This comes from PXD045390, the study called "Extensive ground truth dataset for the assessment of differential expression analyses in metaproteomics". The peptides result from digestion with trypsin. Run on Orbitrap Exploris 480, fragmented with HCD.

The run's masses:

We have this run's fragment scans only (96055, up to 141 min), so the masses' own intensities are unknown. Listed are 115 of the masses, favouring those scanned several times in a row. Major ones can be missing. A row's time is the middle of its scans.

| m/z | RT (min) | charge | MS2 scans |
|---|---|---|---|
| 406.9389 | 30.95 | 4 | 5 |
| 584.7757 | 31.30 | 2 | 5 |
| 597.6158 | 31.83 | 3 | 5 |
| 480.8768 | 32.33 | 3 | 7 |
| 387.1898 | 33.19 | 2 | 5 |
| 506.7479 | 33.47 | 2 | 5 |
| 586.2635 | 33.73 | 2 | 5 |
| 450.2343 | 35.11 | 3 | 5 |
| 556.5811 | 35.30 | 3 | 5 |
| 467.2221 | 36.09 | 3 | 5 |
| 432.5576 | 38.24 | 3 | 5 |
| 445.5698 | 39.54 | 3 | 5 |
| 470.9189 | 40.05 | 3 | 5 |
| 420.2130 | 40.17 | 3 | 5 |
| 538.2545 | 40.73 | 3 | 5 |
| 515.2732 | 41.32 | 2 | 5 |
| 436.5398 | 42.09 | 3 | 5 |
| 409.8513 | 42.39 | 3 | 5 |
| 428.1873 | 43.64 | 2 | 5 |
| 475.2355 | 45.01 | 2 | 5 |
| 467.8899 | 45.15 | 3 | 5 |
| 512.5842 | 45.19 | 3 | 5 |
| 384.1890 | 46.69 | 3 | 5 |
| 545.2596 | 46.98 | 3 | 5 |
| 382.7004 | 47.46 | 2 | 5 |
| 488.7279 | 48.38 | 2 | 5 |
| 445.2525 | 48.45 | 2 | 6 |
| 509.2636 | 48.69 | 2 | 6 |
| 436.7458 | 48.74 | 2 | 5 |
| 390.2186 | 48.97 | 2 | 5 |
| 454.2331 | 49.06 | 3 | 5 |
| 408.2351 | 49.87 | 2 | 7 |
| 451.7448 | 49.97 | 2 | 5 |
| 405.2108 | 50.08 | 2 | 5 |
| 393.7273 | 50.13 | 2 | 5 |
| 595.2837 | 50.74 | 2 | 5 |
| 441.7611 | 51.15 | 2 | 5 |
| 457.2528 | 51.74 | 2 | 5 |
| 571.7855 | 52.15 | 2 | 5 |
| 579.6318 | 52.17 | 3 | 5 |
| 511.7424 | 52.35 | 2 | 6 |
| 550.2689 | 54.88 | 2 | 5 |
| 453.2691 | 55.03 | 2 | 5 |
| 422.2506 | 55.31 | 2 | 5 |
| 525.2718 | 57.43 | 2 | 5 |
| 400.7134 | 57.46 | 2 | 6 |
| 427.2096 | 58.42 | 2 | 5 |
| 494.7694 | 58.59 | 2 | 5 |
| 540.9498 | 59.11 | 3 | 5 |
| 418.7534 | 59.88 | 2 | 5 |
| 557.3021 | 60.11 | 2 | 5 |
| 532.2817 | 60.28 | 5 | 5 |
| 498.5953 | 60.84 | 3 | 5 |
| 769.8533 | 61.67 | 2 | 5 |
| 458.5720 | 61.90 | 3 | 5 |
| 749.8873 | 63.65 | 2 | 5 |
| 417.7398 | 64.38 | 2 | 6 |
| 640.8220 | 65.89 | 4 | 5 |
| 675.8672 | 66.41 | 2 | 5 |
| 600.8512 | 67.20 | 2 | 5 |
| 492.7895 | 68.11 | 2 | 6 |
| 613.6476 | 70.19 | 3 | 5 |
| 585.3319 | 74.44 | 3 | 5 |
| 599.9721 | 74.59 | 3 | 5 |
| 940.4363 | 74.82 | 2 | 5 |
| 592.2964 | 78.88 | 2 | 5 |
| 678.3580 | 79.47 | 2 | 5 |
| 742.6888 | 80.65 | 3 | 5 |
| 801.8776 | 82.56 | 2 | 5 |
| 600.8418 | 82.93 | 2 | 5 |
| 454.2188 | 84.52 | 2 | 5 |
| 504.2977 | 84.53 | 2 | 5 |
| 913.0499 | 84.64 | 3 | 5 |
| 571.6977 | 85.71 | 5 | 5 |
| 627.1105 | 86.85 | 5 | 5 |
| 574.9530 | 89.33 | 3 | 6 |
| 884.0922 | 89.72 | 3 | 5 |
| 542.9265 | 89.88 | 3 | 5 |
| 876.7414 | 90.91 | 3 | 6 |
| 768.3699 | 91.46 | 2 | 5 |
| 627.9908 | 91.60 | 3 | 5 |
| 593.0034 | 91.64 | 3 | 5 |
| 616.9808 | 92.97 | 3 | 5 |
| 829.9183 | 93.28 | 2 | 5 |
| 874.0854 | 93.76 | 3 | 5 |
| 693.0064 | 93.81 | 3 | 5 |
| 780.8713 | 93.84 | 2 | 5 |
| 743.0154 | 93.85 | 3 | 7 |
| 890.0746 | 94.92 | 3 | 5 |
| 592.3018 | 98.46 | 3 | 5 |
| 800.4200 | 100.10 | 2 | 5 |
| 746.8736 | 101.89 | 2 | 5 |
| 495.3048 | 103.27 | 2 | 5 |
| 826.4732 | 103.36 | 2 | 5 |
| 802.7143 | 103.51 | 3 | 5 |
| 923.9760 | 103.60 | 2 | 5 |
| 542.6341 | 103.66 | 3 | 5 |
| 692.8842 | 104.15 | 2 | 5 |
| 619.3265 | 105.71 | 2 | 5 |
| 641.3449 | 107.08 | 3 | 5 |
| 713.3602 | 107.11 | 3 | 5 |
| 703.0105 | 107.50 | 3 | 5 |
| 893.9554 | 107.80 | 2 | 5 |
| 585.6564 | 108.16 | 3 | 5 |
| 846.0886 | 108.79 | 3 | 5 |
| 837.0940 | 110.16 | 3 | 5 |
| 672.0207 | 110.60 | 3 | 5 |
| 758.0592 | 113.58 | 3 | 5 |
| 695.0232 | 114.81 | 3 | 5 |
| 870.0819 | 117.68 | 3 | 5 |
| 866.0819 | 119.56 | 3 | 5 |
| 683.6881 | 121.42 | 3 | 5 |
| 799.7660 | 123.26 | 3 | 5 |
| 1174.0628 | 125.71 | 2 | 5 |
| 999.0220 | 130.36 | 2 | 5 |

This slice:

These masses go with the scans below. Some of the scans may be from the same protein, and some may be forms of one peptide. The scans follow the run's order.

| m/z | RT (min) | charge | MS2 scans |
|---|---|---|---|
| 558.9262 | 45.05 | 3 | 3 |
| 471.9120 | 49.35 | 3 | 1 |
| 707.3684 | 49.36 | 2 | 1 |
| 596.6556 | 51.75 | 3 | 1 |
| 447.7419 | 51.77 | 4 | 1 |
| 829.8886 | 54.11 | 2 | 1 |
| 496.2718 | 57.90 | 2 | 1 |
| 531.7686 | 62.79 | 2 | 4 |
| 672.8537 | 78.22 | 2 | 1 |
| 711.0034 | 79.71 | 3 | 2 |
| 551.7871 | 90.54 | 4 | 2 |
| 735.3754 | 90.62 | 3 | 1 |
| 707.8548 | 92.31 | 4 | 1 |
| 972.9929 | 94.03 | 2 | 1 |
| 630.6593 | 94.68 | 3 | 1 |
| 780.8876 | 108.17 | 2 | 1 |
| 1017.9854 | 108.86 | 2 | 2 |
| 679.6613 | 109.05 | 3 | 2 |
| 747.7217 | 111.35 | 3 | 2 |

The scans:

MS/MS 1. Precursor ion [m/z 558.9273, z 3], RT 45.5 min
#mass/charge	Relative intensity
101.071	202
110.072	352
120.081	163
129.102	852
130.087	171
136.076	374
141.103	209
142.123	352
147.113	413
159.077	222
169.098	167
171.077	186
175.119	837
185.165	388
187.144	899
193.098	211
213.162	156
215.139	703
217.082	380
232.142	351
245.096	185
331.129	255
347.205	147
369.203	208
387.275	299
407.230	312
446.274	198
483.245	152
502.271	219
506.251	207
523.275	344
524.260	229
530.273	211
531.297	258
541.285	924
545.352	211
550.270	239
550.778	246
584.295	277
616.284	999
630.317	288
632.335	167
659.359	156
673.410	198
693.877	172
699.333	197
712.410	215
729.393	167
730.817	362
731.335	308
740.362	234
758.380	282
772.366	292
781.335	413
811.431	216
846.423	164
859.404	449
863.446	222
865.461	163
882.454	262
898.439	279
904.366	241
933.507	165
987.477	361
Fragment annotation: 175.12 y1 +R, 232.14 y2 +G, 369.20 y3 +H, 483.25 y4 +N, 630.32 y5 +F, 758.38 y6 +Q, 859.40 y7 +T, 987.48 y9 +GA, 616.28 y11++ +PM[+15.9949], 730.82 y14++ +GGD, 781.34 y15++ +T, 215.14 b2 +IT, 187.14 a2, 101.07 immonium Q, 110.07 immonium H, 120.08 immonium F
Sequence: ITGGDPM[+15.9949]GATQFNHGR
How sure: 0.99
From: Probable sugar-binding periplasmic protein (RL2796, Q1MFI8, Rhizobium johnstonii)

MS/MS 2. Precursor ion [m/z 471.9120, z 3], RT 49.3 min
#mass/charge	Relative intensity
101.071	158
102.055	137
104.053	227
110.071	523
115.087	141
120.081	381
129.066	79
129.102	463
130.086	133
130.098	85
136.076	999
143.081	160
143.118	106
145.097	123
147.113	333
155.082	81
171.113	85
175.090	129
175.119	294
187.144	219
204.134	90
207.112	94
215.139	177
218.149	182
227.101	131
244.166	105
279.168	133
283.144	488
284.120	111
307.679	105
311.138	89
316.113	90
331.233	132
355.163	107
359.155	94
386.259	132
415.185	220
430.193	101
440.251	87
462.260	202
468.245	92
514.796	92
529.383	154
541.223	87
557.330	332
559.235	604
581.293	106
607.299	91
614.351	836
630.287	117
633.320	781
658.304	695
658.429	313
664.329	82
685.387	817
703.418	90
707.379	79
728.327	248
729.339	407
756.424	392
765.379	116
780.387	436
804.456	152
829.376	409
Fragment annotation: 147.11 y1 +K, 218.15 y2 +A, 331.23 y3 +I, 557.33 y5 +PE, 279.17 y5++, 614.35 y6 +G, 307.68 y6++, 685.39 y7 +A, 756.42 y8 +A, 359.16 b3 +DKD, 430.19 b4 +A, 559.24 b5 +E, 658.30 b6 +V, 729.34 b7 +A, 129.10 y1-H2O, 130.09 y1-NH3, 227.10 b2-NH3, 541.22 b5-H2O, 316.11 internal-DAE, 355.16 internal-AGPE, 102.06 immonium E
Sequence: DKDAEVAAGPEIAK
How sure: 0.99
From: Probable sugar-binding periplasmic protein (RL2796, Q1MFI8, Rhizobium johnstonii)

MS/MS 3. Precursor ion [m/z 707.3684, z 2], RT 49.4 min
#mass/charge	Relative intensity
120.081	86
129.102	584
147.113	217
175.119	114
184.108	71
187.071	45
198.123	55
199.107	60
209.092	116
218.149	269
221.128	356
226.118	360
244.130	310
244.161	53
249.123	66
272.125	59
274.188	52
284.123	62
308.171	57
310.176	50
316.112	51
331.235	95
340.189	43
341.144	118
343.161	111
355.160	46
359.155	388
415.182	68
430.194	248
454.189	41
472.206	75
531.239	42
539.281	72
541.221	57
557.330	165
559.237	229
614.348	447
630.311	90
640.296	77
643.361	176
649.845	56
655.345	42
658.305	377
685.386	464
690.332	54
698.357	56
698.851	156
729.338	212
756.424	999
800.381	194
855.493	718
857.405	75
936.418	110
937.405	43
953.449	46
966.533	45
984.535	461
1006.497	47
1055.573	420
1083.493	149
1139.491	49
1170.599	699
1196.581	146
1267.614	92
Same neutral mass as scan 2, at another charge and at about the same time. Recurring here: scan 2's b7, y1, y2, y3, y5, y6, y7 and y8.
Fragment annotation: 147.11 y1 +K, 218.15 y2 +A, 331.24 y3 +I, 557.33 y5 +PE, 614.35 y6 +G, 685.39 y7 +A, 756.42 y8 +A, 855.49 y9 +V, 984.54 y10 +E, 1055.57 y11 +A, 1170.60 y12 +D, 649.85 y13++ +K, 244.13 b2 +DK, 359.16 b3 +D, 430.19 b4 +A, 559.24 b5 +E, 658.31 b6 +V, 729.34 b7 +A, 800.38 b8 +A, 857.41 b9 +G, 1083.49 b11 +PE, 1196.58 b12 +I, 1267.61 b13 +A, 129.10 y1-H2O, 966.53 y10-H2O, 226.12 b2-H2O, 341.14 b3-H2O, 541.22 b5-H2O, 640.30 b6-H2O, 531.24 a5, 630.31 a6, 698.36 precursor-H2O++, 698.85 precursor-NH3++, 187.07 internal-DA, 284.12 internal-GPE, 316.11 internal-DAE, 340.19 internal-PEI, 355.16 internal-AGPE, 415.18 internal-DAEV
Sequence: DKDAEVAAGPEIAK
How sure: 0.99
From: Probable sugar-binding periplasmic protein (RL2796, Q1MFI8, Rhizobium johnstonii)

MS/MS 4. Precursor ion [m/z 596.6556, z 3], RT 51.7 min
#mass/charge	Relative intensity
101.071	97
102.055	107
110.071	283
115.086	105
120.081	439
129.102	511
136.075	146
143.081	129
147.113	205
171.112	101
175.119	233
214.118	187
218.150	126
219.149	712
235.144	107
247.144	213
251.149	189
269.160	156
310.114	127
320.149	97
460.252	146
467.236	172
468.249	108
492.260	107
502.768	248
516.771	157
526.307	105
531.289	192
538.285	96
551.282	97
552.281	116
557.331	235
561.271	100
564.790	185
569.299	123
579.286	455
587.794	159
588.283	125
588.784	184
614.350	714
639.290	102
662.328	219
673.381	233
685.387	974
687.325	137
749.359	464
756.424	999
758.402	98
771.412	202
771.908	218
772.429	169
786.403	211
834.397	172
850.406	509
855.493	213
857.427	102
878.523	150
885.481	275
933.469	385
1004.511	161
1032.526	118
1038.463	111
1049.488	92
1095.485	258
Compared with scan 3, this peptide measures about 374.22 Da heavier. Recurring here: scan 3's y1, y2, y5, y6, y7, y8 and y9. Shifted by that mass: scan 3's b5 to 933.47 (b8 here), b6 to 1032.53 (b9 here).
Fragment annotation: 147.11 y1 +K, 218.15 y2 +A, 557.33 y5 +PEI, 614.35 y6 +G, 685.39 y7 +A, 756.42 y8 +A, 855.49 y9 +V, 771.41 y15++, 247.14 b2 +VF, 933.47 b8, 467.24 b8++, 1032.53 b9 +V, 516.77 b9++, 129.10 y1-H2O, 219.15 a2, 115.09 internal-AA-CO, 143.08 internal-AA, 171.11 internal-VA, 102.06 immonium E, 120.08 immonium F, 771.91 y15++ isotope
Sequence: VFKDKDAEVAAGPEIAK
How sure: 0.99
From: Probable sugar-binding periplasmic protein (RL2796, Q1MFI8, Rhizobium johnstonii)

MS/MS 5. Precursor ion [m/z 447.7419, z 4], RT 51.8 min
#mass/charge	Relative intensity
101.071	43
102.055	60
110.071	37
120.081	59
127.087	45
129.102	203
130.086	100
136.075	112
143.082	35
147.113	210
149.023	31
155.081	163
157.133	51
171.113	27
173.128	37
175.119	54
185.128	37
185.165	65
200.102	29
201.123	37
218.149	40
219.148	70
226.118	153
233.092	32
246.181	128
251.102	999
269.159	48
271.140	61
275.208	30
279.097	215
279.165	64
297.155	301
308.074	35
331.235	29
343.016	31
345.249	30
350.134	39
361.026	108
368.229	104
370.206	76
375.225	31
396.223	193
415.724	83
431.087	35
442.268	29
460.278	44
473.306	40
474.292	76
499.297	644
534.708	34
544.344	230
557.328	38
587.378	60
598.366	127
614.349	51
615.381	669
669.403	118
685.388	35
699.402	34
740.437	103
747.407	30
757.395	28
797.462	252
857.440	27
Same neutral mass as scan 4, at another charge and at about the same time. Recurring here: that scan's y1, y2, y5, y6 and y7.
Fragment annotation: 147.11 y1 +K, 218.15 y2 +A, 331.24 y3 +I, 460.28 y4 +E, 557.33 y5 +P, 279.17 y5++, 614.35 y6 +G, 685.39 y7 +A, 129.10 y1-H2O, 130.09 y1-NH3, 201.12 y2-NH3, 442.27 y4-H2O, 370.21 y8-NH3++, 219.15 a2, 102.06 immonium E, 120.08 immonium F
Sequence: VFKDKDAEVAAGPEIAK
How sure: 0.90
From: Probable sugar-binding periplasmic protein (RL2796, Q1MFI8, Rhizobium johnstonii)
Apparently also in the isolation window: DYAAQVVK, charge 2, m/z 447.24; its peaks: 246.18 y2, 279.10 b2, 345.25 y3, 350.13 b3, 473.31 y4, 544.34 y5, 615.38 y6

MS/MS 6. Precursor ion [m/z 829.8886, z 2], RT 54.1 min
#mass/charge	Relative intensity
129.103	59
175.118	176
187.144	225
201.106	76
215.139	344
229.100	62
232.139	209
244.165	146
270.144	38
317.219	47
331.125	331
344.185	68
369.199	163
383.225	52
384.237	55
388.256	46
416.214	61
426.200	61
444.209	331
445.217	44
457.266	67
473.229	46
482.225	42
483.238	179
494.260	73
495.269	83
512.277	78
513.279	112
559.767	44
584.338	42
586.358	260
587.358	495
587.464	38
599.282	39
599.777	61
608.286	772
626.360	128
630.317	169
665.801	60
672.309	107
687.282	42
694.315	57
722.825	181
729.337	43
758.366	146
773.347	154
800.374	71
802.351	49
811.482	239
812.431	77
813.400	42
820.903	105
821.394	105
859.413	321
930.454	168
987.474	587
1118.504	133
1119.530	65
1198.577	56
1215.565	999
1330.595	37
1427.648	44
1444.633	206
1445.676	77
Compared with scan 1, the neutral mass is about 16.00 Da lighter. The peaks in common include scan 1's y1, y2, y3, y4, y5, y6, y7 and y9. Moved by the same mass, divided by the ion's charge: scan 1's y11++ to 608.29, y14++ to 722.83, y15++ to 773.35.
Fragment annotation: 175.12 y1 +R, 232.14 y2 +G, 369.20 y3 +H, 483.24 y4 +N, 630.32 y5 +F, 758.37 y6 +Q, 859.41 y7 +T, 930.45 y8 +A, 987.47 y9 +G, 1118.50 y10 +M, 559.77 y10++, 1215.57 y11 +P, 608.29 y11++, 1330.60 y12 +D, 665.80 y12++, 694.32 y13++ +G, 1444.63 y14 +G, 722.83 y14++, 773.35 y15++ +T, 215.14 b2 +IT, 444.21 b5 +GGD, 672.31 b7 +PM, 800.37 b9 +GA, 1427.65 b14, 599.28 y11-H2O++, 599.78 y11-NH3++, 426.20 b5-H2O, 187.14 a2, 244.17 a3, 416.21 a5, 201.11 internal-PM-CO, 229.10 internal-PM, 331.13 internal-TGGD
Sequence: ITGGDPMGATQFNHGR
How sure: 0.99
From: Probable sugar-binding periplasmic protein (RL2796, Q1MFI8, Rhizobium johnstonii)

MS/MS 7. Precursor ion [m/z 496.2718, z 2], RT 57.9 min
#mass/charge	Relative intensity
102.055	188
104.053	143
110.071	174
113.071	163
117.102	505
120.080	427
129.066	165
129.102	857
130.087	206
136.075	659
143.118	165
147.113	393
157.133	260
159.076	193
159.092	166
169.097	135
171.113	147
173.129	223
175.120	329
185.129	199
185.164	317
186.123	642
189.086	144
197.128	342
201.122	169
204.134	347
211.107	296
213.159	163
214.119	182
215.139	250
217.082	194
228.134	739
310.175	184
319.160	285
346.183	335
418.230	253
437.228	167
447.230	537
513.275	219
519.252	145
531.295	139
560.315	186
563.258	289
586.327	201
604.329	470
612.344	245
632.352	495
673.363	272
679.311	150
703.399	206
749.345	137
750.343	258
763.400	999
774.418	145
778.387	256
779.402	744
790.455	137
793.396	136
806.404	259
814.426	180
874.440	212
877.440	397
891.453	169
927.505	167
Fragment annotation: nothing assigned
Sequence: no peptide assigned

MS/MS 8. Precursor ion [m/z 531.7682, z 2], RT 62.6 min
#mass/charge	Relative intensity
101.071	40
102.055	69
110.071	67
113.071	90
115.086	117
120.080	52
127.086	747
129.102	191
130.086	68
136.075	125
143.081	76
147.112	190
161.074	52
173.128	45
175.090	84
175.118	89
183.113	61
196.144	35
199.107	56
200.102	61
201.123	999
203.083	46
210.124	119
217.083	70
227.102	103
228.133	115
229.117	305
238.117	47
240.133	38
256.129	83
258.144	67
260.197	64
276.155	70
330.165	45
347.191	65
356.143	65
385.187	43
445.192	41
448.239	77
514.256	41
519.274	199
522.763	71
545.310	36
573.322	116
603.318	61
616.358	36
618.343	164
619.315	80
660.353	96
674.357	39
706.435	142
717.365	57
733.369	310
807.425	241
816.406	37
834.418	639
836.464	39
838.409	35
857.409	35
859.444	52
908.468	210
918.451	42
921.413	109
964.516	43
Fragment annotation: 147.11 y1 +K, 276.16 y2 +E, 347.19 y3 +A, 448.24 y4 +T, 519.27 y5 +A, 618.34 y6 +V, 733.37 y7 +D, 834.42 y8 +T, 229.12 b2 +DL, 330.17 b3 +T, 445.19 b4 +D, 129.10 y1-H2O, 130.09 y1-NH3, 258.14 y2-H2O, 816.41 y8-H2O, 201.12 a2, 522.76 precursor-H2O++, 217.08 internal-TD, 102.06 immonium E
Sequence: DLTDVATAEK
How sure: 0.99
From: Probable sugar-binding periplasmic protein (RL2796, Q1MFI8, Rhizobium johnstonii)

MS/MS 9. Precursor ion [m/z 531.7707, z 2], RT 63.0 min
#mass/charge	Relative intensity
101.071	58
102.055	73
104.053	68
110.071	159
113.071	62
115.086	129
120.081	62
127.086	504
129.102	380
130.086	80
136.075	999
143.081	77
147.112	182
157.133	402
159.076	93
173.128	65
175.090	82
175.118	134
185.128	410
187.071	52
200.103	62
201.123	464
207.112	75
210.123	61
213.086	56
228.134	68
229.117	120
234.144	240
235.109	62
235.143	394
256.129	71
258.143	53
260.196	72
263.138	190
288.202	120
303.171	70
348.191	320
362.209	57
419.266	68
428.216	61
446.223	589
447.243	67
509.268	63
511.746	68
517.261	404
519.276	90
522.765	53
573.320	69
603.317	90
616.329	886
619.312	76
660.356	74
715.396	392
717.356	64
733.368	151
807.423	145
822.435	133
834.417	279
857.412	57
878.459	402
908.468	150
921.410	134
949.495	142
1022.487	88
Same precursor as scan 8 and at about the same time. Recurring here: that scan's b2, y1, y5, y7 and y8.
Fragment annotation: 147.11 y1 +K, 519.28 y5, 733.37 y7 +DV, 834.42 y8 +T, 229.12 b2 +DL, 129.10 y1-H2O, 130.09 y1-NH3, 258.14 y2-H2O, 201.12 a2, 522.77 precursor-H2O++, 102.06 immonium E
Sequence: DLTDVATAEK
How sure: 0.90
From: Probable sugar-binding periplasmic protein (RL2796, Q1MFI8, Rhizobium johnstonii)

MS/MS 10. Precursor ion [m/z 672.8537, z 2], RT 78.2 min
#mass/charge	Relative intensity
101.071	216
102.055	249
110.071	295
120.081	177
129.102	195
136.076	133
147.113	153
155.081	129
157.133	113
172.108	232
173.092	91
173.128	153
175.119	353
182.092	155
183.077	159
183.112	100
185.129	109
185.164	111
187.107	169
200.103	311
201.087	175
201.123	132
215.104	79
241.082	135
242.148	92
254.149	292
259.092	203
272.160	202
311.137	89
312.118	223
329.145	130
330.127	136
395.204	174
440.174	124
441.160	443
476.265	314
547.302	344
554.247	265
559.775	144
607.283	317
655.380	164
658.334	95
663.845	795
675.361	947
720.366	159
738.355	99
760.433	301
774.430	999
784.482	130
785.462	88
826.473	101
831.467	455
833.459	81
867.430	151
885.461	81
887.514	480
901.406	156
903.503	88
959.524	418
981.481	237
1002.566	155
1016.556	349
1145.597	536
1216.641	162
Fragment annotation: 175.12 y1 +R, 476.27 y4 +GLM, 547.30 y5 +A, 675.36 y6 +Q, 774.43 y7 +V, 887.51 y8 +L, 1016.56 y9 +E, 1145.60 y10 +E, 1216.64 y11 +A, 200.10 b2 +QA, 329.15 b3 +E, 658.33 y6-NH3, 182.09 b2-H2O, 183.08 b2-NH3, 311.14 b3-H2O, 312.12 b3-NH3, 440.17 b4-H2O, 441.16 b4-NH3, 554.25 b5-NH3, 101.07 a1, 172.11 a2, 663.85 precursor-H2O++, 173.09 internal-AE-CO, 201.09 internal-AE, 241.08 internal-EE-H2O, 242.15 internal-AGL, 259.09 internal-EE, 330.13 internal-AEE, 102.06 immonium E
Sequence: QAEELVQAGLMR
How sure: 0.99
From: Probable sugar-binding periplasmic protein (RL2796, Q1MFI8, Rhizobium johnstonii)

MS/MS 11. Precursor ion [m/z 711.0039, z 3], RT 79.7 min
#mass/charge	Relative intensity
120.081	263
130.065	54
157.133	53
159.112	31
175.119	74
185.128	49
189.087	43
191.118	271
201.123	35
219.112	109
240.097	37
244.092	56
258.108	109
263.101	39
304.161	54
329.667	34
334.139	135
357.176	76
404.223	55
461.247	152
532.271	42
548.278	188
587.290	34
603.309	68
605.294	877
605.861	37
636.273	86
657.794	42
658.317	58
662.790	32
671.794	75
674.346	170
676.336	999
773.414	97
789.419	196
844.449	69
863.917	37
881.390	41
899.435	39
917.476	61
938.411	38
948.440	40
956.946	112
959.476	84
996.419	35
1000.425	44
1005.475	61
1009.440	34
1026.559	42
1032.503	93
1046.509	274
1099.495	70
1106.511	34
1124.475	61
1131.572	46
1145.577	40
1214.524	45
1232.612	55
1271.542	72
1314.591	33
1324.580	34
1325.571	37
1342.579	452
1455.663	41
Fragment annotation: 175.12 y1 +R, 404.22 y4 +GTA, 461.25 y5 +G, 548.28 y6 +S, 605.29 y7 +G, 676.34 y8 +A, 789.42 y9 +I, 917.48 y11 +GA, 1032.50 y12 +D, 1131.57 y13 +V, 863.92 y18++, 899.44 y19++ +A, 956.95 y20++ +D, 219.11 b2 +AF, 334.14 b3 +D, 1000.43 b9, 1099.50 b10 +V, 1214.52 b11 +D, 1271.54 b12 +G, 636.27 b12++, 1342.58 b13 +A, 671.79 b13++, 1455.66 b14 +I, 587.29 y7-H2O, 329.67 y8-H2O++, 948.44 y20-NH3++, 662.79 b13-H2O++, 191.12 a2, 1314.59 a13, 157.13 internal-AI-CO, 185.13 internal-AI, 244.09 internal-DGA, 263.10 internal-FD, 357.18 internal-DGAI, 120.08 immonium F
Sequence: AFDATGNHWVDGAIAGSGGTAR
How sure: 0.99
From: Probable sugar-binding periplasmic protein (RL2796, Q1MFI8, Rhizobium johnstonii)

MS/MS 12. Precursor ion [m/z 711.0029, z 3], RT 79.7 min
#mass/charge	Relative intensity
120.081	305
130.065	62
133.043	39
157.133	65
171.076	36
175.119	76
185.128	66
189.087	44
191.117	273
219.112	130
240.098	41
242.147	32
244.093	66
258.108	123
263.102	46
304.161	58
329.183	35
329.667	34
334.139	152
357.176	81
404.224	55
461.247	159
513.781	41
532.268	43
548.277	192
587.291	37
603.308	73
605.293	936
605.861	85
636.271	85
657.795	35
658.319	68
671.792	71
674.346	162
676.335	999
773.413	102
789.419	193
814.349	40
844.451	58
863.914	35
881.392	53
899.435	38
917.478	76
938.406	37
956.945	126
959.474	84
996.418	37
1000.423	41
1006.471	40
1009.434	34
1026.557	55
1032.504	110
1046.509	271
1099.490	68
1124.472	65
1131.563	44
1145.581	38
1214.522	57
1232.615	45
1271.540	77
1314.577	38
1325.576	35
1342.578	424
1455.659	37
The same precursor as scan 11 and at about the same time. The peaks in common include that scan's y8, y9, y11, y12, y13, y18++, y19++ and y20++.
Fragment annotation: 175.12 y1 +R, 404.22 y4 +GTA, 461.25 y5 +G, 548.28 y6 +S, 605.29 y7 +G, 676.34 y8 +A, 789.42 y9 +I, 917.48 y11 +GA, 1032.50 y12 +D, 1131.56 y13 +V, 863.91 y18++, 899.44 y19++ +A, 956.95 y20++ +D, 219.11 b2 +AF, 334.14 b3 +D, 814.35 b8, 1000.42 b9 +W, 1099.49 b10 +V, 1214.52 b11 +D, 1271.54 b12 +G, 636.27 b12++, 1342.58 b13 +A, 671.79 b13++, 1455.66 b14 +I, 587.29 y7-H2O, 658.32 y8-H2O, 329.67 y8-H2O++, 191.12 a2, 1314.58 a13, 157.13 internal-AI-CO, 185.13 internal-AI, 242.15 internal-GAI, 244.09 internal-DGA, 263.10 internal-FD, 329.18 internal-IAGS, 357.18 internal-DGAI, 120.08 immonium F
Sequence: AFDATGNHWVDGAIAGSGGTAR
How sure: 0.99
From: Probable sugar-binding periplasmic protein (RL2796, Q1MFI8, Rhizobium johnstonii)

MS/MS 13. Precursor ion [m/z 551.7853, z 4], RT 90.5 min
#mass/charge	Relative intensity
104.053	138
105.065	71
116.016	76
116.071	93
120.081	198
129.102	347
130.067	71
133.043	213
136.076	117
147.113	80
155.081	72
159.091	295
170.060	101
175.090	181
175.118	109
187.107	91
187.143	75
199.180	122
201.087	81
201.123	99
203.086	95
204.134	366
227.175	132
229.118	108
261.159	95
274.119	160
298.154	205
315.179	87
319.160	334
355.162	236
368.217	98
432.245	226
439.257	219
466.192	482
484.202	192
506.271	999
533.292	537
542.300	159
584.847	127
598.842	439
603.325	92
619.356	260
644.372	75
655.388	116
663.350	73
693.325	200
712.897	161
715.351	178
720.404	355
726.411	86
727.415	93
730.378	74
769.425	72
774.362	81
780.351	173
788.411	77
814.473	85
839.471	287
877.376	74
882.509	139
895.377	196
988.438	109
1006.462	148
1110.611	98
Fragment annotation: 147.11 y1 +K, 204.13 y2 +G, 319.16 y3 +D, 432.25 y4 +I, 533.29 y5 +T, 693.33 y6 +C[+57.0215], 780.35 y7 +S, 895.38 y8 +D, 315.18 b2 +WK, 542.30 b9++, 598.84 b10++ +L, 655.39 b11++ +L, 712.90 b12++ +D, 129.10 y1-H2O, 187.11 y2-NH3, 877.38 y8-H2O, 298.15 b2-NH3, 133.04 immonium C(cam), 159.09 immonium W
Sequence: WKDIIRPSSLLDSC[+57.0215]TIDGK
How sure: 0.90
From: Probable sugar-binding periplasmic protein (RL2796, Q1MFI8, Rhizobium johnstonii)

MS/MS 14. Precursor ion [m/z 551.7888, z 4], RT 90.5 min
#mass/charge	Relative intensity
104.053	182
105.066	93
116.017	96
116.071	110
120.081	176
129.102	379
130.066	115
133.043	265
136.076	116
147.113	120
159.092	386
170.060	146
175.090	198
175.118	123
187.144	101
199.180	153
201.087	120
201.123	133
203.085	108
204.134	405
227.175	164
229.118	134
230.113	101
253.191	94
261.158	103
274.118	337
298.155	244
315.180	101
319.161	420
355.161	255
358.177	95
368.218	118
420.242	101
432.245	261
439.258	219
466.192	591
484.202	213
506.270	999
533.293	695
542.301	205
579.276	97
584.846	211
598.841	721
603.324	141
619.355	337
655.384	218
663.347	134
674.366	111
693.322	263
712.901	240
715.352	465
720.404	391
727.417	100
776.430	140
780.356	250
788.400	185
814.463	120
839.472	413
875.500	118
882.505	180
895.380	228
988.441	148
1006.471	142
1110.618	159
The same precursor as scan 13 and at about the same time. Shared peaks include that scan's y1, y2, y3, y4, y5, y6, y7 and y8.
Fragment annotation: 147.11 y1 +K, 204.13 y2 +G, 319.16 y3 +D, 432.25 y4 +I, 533.29 y5 +T, 693.32 y6 +C[+57.0215], 780.36 y7 +S, 895.38 y8 +D, 315.18 b2 +WK, 542.30 b9++, 598.84 b10++ +L, 655.38 b11++ +L, 712.90 b12++ +D, 129.10 y1-H2O, 298.16 b2-NH3, 133.04 immonium C(cam), 159.09 immonium W
Sequence: WKDIIRPSSLLDSC[+57.0215]TIDGK
How sure: 0.99
From: Probable sugar-binding periplasmic protein (RL2796, Q1MFI8, Rhizobium johnstonii)

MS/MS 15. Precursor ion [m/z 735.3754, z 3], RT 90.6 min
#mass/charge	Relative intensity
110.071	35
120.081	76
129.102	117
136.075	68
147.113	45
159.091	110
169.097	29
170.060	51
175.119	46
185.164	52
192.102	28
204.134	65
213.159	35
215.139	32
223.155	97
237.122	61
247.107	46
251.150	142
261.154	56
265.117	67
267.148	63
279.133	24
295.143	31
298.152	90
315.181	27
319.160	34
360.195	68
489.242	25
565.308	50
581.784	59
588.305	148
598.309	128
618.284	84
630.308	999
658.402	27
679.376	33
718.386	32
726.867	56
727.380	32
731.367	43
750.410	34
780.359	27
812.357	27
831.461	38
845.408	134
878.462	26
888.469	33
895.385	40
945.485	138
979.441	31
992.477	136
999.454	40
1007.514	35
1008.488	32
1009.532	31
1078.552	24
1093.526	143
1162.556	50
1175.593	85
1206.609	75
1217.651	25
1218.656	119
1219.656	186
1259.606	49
Same neutral mass as scan 13, at another charge and at about the same time. Shared peaks include that scan's b2, y1, y2, y3, y7 and y8.
Fragment annotation: 147.11 y1 +K, 204.13 y2 +G, 319.16 y3 +D, 267.15 y5++ +TI, 780.36 y7 +SC[+57.0215], 895.39 y8 +D, 945.49 y17++, 1009.53 y18++ +K, 315.18 b2 +WK, 129.10 y1-H2O, 298.15 b2-NH3, 159.09 immonium W
Sequence: WKDIIRPSSLLDSC[+57.0215]TIDGK
How sure: 0.90
From: Probable sugar-binding periplasmic protein (RL2796, Q1MFI8, Rhizobium johnstonii)
Apparently also in the isolation window: YTLTFNIEEGQR, charge 2, m/z 735.87; its peaks: 175.12 y1, 265.12 b2, 489.24 y4, 618.28 y5, 731.37 y6, 845.41 y7, 992.48 y8, 1093.53 y9, 1206.61 y10

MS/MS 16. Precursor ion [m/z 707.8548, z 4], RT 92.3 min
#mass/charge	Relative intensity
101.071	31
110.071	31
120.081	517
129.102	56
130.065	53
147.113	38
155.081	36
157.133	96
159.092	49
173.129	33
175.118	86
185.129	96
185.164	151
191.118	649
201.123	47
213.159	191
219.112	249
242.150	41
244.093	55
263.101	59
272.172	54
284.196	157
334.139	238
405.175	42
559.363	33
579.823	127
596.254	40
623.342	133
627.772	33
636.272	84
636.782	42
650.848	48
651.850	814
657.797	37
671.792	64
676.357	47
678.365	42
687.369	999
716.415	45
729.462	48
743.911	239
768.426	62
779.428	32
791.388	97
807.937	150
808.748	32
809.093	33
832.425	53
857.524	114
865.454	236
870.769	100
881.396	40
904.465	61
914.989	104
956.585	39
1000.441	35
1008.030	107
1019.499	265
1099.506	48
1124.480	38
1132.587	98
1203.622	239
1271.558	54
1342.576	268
Relative to scan 11, this peptide measures about 697.40 Da heavier. The peaks in common include scan 11's b3, b9, b10, b12, b12++, b13, b13++ and y1.
Fragment annotation: 175.12 y1 +R, 716.42 y6, 579.82 y11++, 623.34 y12++ +S, 651.85 y13++ +G, 687.37 y14++ +A, 743.91 y15++ +I, 779.43 y16++ +A, 807.94 y17++ +G, 865.45 y18++ +D, 914.99 y19++ +V, 1008.03 y20++ +W, 808.75 y24+++, 832.43 y25+++ +A, 870.77 y26+++ +D, 219.11 b2 +AF, 334.14 b3 +D, 405.18 b4 +A, 1000.44 b9, 1099.51 b10 +V, 1271.56 b12 +DG, 636.27 b12++, 1342.58 b13 +A, 671.79 b13++, 678.37 y14-H2O++, 1203.62 y24-H2O++, 627.77 b12-NH3++, 191.12 a2, 157.13 internal-AI-CO, 173.13 internal-IS-CO, 185.13 internal-AI, 201.12 internal-IS, 242.15 internal-GAI, 244.09 internal-DGA, 263.10 internal-FD, 110.07 immonium H, 120.08 immonium F, 159.09 immonium W
Sequence: AFDATGNHWVDGAIAGSGGTARPIMISR
How sure: 0.99
From: Probable sugar-binding periplasmic protein (RL2796, Q1MFI8, Rhizobium johnstonii)

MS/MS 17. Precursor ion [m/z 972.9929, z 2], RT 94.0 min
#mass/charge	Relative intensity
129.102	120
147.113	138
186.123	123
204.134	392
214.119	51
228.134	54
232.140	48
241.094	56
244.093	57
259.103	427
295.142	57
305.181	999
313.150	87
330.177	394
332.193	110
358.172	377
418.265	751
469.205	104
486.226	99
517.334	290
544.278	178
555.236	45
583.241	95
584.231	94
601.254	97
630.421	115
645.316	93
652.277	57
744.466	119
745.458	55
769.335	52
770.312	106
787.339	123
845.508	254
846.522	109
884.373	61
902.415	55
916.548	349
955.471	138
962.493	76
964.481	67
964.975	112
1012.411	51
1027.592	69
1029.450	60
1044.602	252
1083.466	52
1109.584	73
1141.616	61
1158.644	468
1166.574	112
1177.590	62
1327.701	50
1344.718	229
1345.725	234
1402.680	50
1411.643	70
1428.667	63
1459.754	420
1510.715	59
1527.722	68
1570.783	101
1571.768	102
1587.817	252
Fragment annotation: 147.11 y1 +K, 204.13 y2 +G, 305.18 y3 +T, 418.27 y4 +I, 517.33 y5 +V, 630.42 y6 +L, 744.47 y7 +N, 845.51 y8 +T, 916.55 y9 +A, 1044.60 y10 +Q, 1158.64 y11 +N, 1344.72 y12 +W, 1459.75 y13 +D, 1587.82 y14 +Q, 259.10 b3 +GSN, 358.17 b4 +V, 486.23 b5 +Q, 601.25 b6 +D, 787.34 b7 +W, 1029.45 b9 +NQ, 1428.67 b13, 1527.72 b14 +V, 129.10 y1-H2O, 186.12 y2-H2O, 1027.59 y10-NH3, 1141.62 y11-NH3, 1327.70 y12-NH3, 1570.78 y14-NH3, 241.09 b3-H2O, 469.21 b5-NH3, 583.24 b6-H2O, 584.23 b6-NH3, 769.34 b7-H2O, 770.31 b7-NH3, 1012.41 b9-NH3, 1411.64 b13-NH3, 330.18 a4, 964.48 precursor-NH3++, 214.12 internal-NV, 228.13 internal-VQ, 244.09 internal-QD, 964.98 precursor-NH3++ isotope, 1345.73 y12 isotope
Sequence: GSNVQDWNQATNLVITGK
How sure: 0.99
From: Probable sugar-binding periplasmic protein (RL2796, Q1MFI8, Rhizobium johnstonii)

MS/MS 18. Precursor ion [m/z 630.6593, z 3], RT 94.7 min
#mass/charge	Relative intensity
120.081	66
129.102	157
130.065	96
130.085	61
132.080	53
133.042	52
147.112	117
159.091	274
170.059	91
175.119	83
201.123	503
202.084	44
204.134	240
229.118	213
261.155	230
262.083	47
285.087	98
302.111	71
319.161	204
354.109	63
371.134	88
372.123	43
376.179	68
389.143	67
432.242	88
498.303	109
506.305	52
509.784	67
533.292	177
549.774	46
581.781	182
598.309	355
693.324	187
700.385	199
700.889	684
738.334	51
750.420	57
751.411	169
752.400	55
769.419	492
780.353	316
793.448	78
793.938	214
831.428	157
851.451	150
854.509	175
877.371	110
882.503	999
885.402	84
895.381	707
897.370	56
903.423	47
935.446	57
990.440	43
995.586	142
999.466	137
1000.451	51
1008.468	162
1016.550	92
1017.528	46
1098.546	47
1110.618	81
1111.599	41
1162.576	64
Against scan 15, the neutral mass is about 314.15 Da lighter. Recurring here: scan 15's y1, y2, y3, y7 and y8.
Fragment annotation: 147.11 y1 +K, 204.13 y2 +G, 319.16 y3 +D, 432.24 y4 +I, 533.29 y5 +T, 693.32 y6 +C[+57.0215], 780.35 y7 +S, 895.38 y8 +D, 1008.47 y9 +L, 831.43 y15++, 229.12 b2 +DI, 498.30 b4 +IR, 769.42 b7 +PSS, 882.50 b8 +L, 995.59 b9 +L, 1110.62 b10 +D, 129.10 y1-H2O, 130.09 y1-NH3, 877.37 y8-H2O, 751.41 b7-H2O, 201.12 a2, 854.51 a8, 262.08 internal-C[+57.0215]T, 133.04 immonium C(cam)
Sequence: DIIRPSSLLDSC[+57.0215]TIDGK
How sure: 0.99
From: Probable sugar-binding periplasmic protein (RL2796, Q1MFI8, Rhizobium johnstonii)

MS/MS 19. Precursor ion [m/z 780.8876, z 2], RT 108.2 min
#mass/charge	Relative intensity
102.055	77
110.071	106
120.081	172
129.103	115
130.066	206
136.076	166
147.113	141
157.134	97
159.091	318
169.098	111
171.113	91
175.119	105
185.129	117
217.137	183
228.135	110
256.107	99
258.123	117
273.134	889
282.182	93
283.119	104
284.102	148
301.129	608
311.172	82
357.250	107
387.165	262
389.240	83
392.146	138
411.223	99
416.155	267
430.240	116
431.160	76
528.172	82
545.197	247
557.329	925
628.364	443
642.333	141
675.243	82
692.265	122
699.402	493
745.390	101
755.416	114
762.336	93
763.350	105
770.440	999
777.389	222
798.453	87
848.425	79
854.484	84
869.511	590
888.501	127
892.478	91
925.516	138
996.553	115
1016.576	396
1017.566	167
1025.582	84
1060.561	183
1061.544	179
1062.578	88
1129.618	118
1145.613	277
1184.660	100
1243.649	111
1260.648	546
Fragment annotation: 147.11 y1 +K, 389.24 y3 +LE, 557.33 y5 +PA, 628.36 y6 +A, 699.40 y7 +A, 770.44 y8 +A, 869.51 y9 +V, 1016.58 y10 +F, 1145.61 y11 +E, 1260.65 y12 +D, 301.13 b2 +NW, 416.16 b3 +D, 545.20 b4 +E, 692.27 b5 +F, 129.10 y1-H2O, 283.12 b2-H2O, 284.10 b2-NH3, 528.17 b4-NH3, 675.24 b5-NH3, 273.13 a2, 169.10 internal-AP, 171.11 internal-VA, 282.18 internal-PAL, 311.17 internal-AAAP, 392.15 internal-DEF, 411.22 internal-PALE, 102.06 immonium E, 120.08 immonium F, 159.09 immonium W
Sequence: NWDEFVAAAPALEK
How sure: 0.99
From: Probable sugar-binding periplasmic protein (RL2796, Q1MFI8, Rhizobium johnstonii)
Apparently also in the isolation window: LAGSVGAVAEGWNGFAVLHTAASR, charge 3, m/z 781.07; its peaks: 175.12 y1, 185.13 b2, 642.33 y6, 755.42 y7, 854.48 y8, 925.52 y9, 1243.65 y12

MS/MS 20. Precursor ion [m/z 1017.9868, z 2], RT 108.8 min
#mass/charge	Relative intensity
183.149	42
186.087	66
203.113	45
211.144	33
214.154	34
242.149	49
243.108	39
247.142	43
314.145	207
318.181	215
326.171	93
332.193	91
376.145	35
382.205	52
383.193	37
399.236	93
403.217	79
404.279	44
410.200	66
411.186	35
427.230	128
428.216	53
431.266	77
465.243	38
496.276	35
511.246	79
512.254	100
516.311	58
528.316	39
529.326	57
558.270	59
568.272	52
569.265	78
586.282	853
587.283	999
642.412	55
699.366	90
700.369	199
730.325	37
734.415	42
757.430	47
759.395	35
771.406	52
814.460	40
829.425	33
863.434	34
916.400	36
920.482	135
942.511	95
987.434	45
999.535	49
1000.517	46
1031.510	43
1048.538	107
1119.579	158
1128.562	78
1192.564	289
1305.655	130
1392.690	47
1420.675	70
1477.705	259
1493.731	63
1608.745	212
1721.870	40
Fragment annotation: 332.19 y3 +GQK, 516.31 y5 +LA, 734.42 y7 +FA, 920.48 y9 +GE, 1048.54 y10 +Q, 1119.58 y11 +A, 1305.66 y12 +W, 1420.68 y13 +D, 1477.71 y14 +G, 1608.75 y15 +M, 186.09 b3 +AGG, 314.15 b4 +Q, 427.23 b5 +I, 558.27 b6 +M, 730.33 b8 +GD, 916.40 b9 +W, 987.43 b10 +A, 1031.51 y10-NH3, 410.20 b5-NH3, 399.24 a5, 242.15 internal-LAG, 243.11 internal-GGQ
Sequence: AGGQIMGDWAQGEFALAGQK
How sure: 0.99
From: Probable sugar-binding periplasmic protein (RL2796, Q1MFI8, Rhizobium johnstonii)

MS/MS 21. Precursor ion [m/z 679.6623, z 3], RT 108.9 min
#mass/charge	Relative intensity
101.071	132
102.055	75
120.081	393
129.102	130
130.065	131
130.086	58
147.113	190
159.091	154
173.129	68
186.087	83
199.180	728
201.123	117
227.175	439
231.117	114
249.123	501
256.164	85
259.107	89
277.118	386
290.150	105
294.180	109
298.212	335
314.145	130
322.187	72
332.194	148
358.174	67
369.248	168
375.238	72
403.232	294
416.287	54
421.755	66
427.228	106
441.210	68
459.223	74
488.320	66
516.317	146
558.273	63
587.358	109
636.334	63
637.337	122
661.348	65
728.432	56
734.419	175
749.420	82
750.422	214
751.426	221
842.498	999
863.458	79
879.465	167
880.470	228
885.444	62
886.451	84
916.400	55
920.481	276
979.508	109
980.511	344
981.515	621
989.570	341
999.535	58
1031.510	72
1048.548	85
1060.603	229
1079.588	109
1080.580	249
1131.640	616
Fragment annotation: 147.11 y1 +K, 332.19 y3 +GQ, 403.23 y4 +A, 516.32 y5 +L, 587.36 y6 +A, 294.18 y6++, 734.42 y7 +F, 863.46 y8 +E, 920.48 y9 +G, 1048.55 y10 +Q, 186.09 b3 +AGG, 314.15 b4 +Q, 427.23 b5 +I, 558.27 b6 +M, 916.40 b9 +GDW, 129.10 y1-H2O, 130.09 y1-NH3, 1031.51 y10-NH3, 101.07 a2, 256.16 internal-ALA, 102.06 immonium E, 120.08 immonium F, 159.09 immonium W
Sequence: AGGQIMGDWAQGEFALAGQK with an M+2 precursor
How sure: 0.99
From: Probable sugar-binding periplasmic protein (RL2796, Q1MFI8, Rhizobium johnstonii)

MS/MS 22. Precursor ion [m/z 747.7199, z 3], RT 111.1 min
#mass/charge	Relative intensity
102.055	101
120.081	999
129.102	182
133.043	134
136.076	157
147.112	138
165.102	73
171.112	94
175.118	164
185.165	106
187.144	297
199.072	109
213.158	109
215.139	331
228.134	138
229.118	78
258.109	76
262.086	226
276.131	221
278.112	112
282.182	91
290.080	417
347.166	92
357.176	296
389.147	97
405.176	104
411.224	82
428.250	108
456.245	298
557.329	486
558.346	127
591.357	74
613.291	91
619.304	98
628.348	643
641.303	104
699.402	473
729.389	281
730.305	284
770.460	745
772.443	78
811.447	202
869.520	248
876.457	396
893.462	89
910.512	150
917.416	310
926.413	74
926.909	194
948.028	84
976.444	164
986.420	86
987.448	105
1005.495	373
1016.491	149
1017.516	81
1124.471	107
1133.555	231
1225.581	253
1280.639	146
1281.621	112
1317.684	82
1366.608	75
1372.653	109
Against scan 19, the neutral mass is about 680.38 Da heavier. Recurring here: scan 19's y1, y5 and y7. Moved by the same mass: that scan's b4 to 1225.58 (b11 here), b5 to 1372.65 (b12 here).
Fragment annotation: 147.11 y1 +K, 557.33 y5, 699.40 y7 +AA, 893.46 y16++, 228.13 b3 +AGV, 357.18 b4 +E, 456.25 b5 +V, 1225.58 b11, 613.29 b11++, 1372.65 b12 +F, 129.10 y1-H2O, 428.25 a5, 282.18 internal-PAL, 411.22 internal-PALE, 641.30 internal-PKNWD, 102.06 immonium E, 120.08 immonium F
Sequence: AGVEVPKNWDEFVAAAPALEK
How sure: 0.90
From: Probable sugar-binding periplasmic protein (RL2796, Q1MFI8, Rhizobium johnstonii)
Apparently also in the isolation window: TLFQEFTPLAGDR, charge 2, m/z 747.88; its peaks: 175.12 y1, 215.14 b2, 347.17 y3, 619.30 b5, 729.39 y7, 876.46 y8, 1005.50 y9, 1133.56 y10

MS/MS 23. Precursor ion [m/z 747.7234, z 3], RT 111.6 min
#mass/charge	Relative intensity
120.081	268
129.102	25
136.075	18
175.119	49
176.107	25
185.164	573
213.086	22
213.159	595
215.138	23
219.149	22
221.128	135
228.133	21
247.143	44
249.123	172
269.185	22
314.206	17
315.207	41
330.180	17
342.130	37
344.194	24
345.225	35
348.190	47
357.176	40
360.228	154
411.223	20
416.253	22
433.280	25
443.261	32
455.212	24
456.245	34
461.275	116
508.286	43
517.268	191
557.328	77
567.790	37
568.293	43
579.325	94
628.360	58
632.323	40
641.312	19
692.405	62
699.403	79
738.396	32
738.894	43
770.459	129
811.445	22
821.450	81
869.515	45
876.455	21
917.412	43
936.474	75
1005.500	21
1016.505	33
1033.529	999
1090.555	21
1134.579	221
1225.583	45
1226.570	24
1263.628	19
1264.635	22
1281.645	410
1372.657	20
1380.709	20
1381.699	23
The same precursor as scan 22 and at about the same time. Shared peaks include that scan's b3, b4, b5, b11, b12, y5 and y7.
Fragment annotation: 557.33 y5, 628.36 y6 +A, 699.40 y7 +A, 869.52 y9 +VA, 228.13 b3 +AGV, 357.18 b4 +E, 456.25 b5 +V, 1225.58 b11, 1372.66 b12 +F, 129.10 y1-H2O, 120.08 immonium F
Sequence: AGVEVPKNWDEFVAAAPALEK
How sure: 0.90
From: Probable sugar-binding periplasmic protein (RL2796, Q1MFI8, Rhizobium johnstonii)
Apparently also in the isolation window: IVFTPDEIAYAVR, charge 2, m/z 747.40; its peaks: 175.12 y1, 213.16 b2, 345.23 y3, 360.23 b3, 461.28 b4, 508.29 y4, 579.33 y5, 692.41 y6, 821.45 y7, 936.47 y8, 1033.53 y9, 1134.58 y10, 1281.65 y11, 1380.71 y12

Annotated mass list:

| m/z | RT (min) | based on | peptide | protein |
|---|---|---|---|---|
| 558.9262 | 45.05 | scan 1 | ITGGDPM[+15.9949]GATQFNHGR | Probable sugar-binding periplasmic protein (Q1MFI8) |
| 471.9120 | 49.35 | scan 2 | DKDAEVAAGPEIAK | Probable sugar-binding periplasmic protein (Q1MFI8) |
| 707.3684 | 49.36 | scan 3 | DKDAEVAAGPEIAK | Probable sugar-binding periplasmic protein (Q1MFI8) |
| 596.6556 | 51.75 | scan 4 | VFKDKDAEVAAGPEIAK | Probable sugar-binding periplasmic protein (Q1MFI8) |
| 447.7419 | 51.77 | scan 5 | VFKDKDAEVAAGPEIAK | Probable sugar-binding periplasmic protein (Q1MFI8) |
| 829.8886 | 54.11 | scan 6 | ITGGDPMGATQFNHGR | Probable sugar-binding periplasmic protein (Q1MFI8) |
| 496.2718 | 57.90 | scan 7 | unknown | - |
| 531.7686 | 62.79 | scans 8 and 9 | DLTDVATAEK | Probable sugar-binding periplasmic protein (Q1MFI8) |
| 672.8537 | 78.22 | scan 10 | QAEELVQAGLMR | Probable sugar-binding periplasmic protein (Q1MFI8) |
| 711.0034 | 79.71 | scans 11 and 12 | AFDATGNHWVDGAIAGSGGTAR | Probable sugar-binding periplasmic protein (Q1MFI8) |
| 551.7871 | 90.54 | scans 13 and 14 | WKDIIRPSSLLDSC[+57.0215]TIDGK | Probable sugar-binding periplasmic protein (Q1MFI8) |
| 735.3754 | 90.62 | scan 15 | WKDIIRPSSLLDSC[+57.0215]TIDGK | Probable sugar-binding periplasmic protein (Q1MFI8) |
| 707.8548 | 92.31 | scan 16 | AFDATGNHWVDGAIAGSGGTARPIMISR | Probable sugar-binding periplasmic protein (Q1MFI8) |
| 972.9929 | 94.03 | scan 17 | GSNVQDWNQATNLVITGK | Probable sugar-binding periplasmic protein (Q1MFI8) |
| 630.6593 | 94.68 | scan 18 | DIIRPSSLLDSC[+57.0215]TIDGK | Probable sugar-binding periplasmic protein (Q1MFI8) |
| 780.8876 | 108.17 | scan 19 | NWDEFVAAAPALEK | Probable sugar-binding periplasmic protein (Q1MFI8) |
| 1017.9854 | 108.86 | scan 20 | AGGQIMGDWAQGEFALAGQK | Probable sugar-binding periplasmic protein (Q1MFI8) |
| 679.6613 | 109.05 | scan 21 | AGGQIMGDWAQGEFALAGQK with an M+2 precursor | Probable sugar-binding periplasmic protein (Q1MFI8) |
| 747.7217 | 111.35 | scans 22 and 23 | AGVEVPKNWDEFVAAAPALEK | Probable sugar-binding periplasmic protein (Q1MFI8) |

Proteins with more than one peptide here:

- Scans 1, 2, 3, 4, 5, 6, 8, 9, 10, 11, 12, 13, 14, 15, 16, 17, 18, 19, 20, 21, 22 and 23: 13 peptides of Probable sugar-binding periplasmic protein (RL2796, Q1MFI8, Rhizobium johnstonii). These scans cover residues 47-131, 155-175, 210-226 and 240-277 of its 411 residues.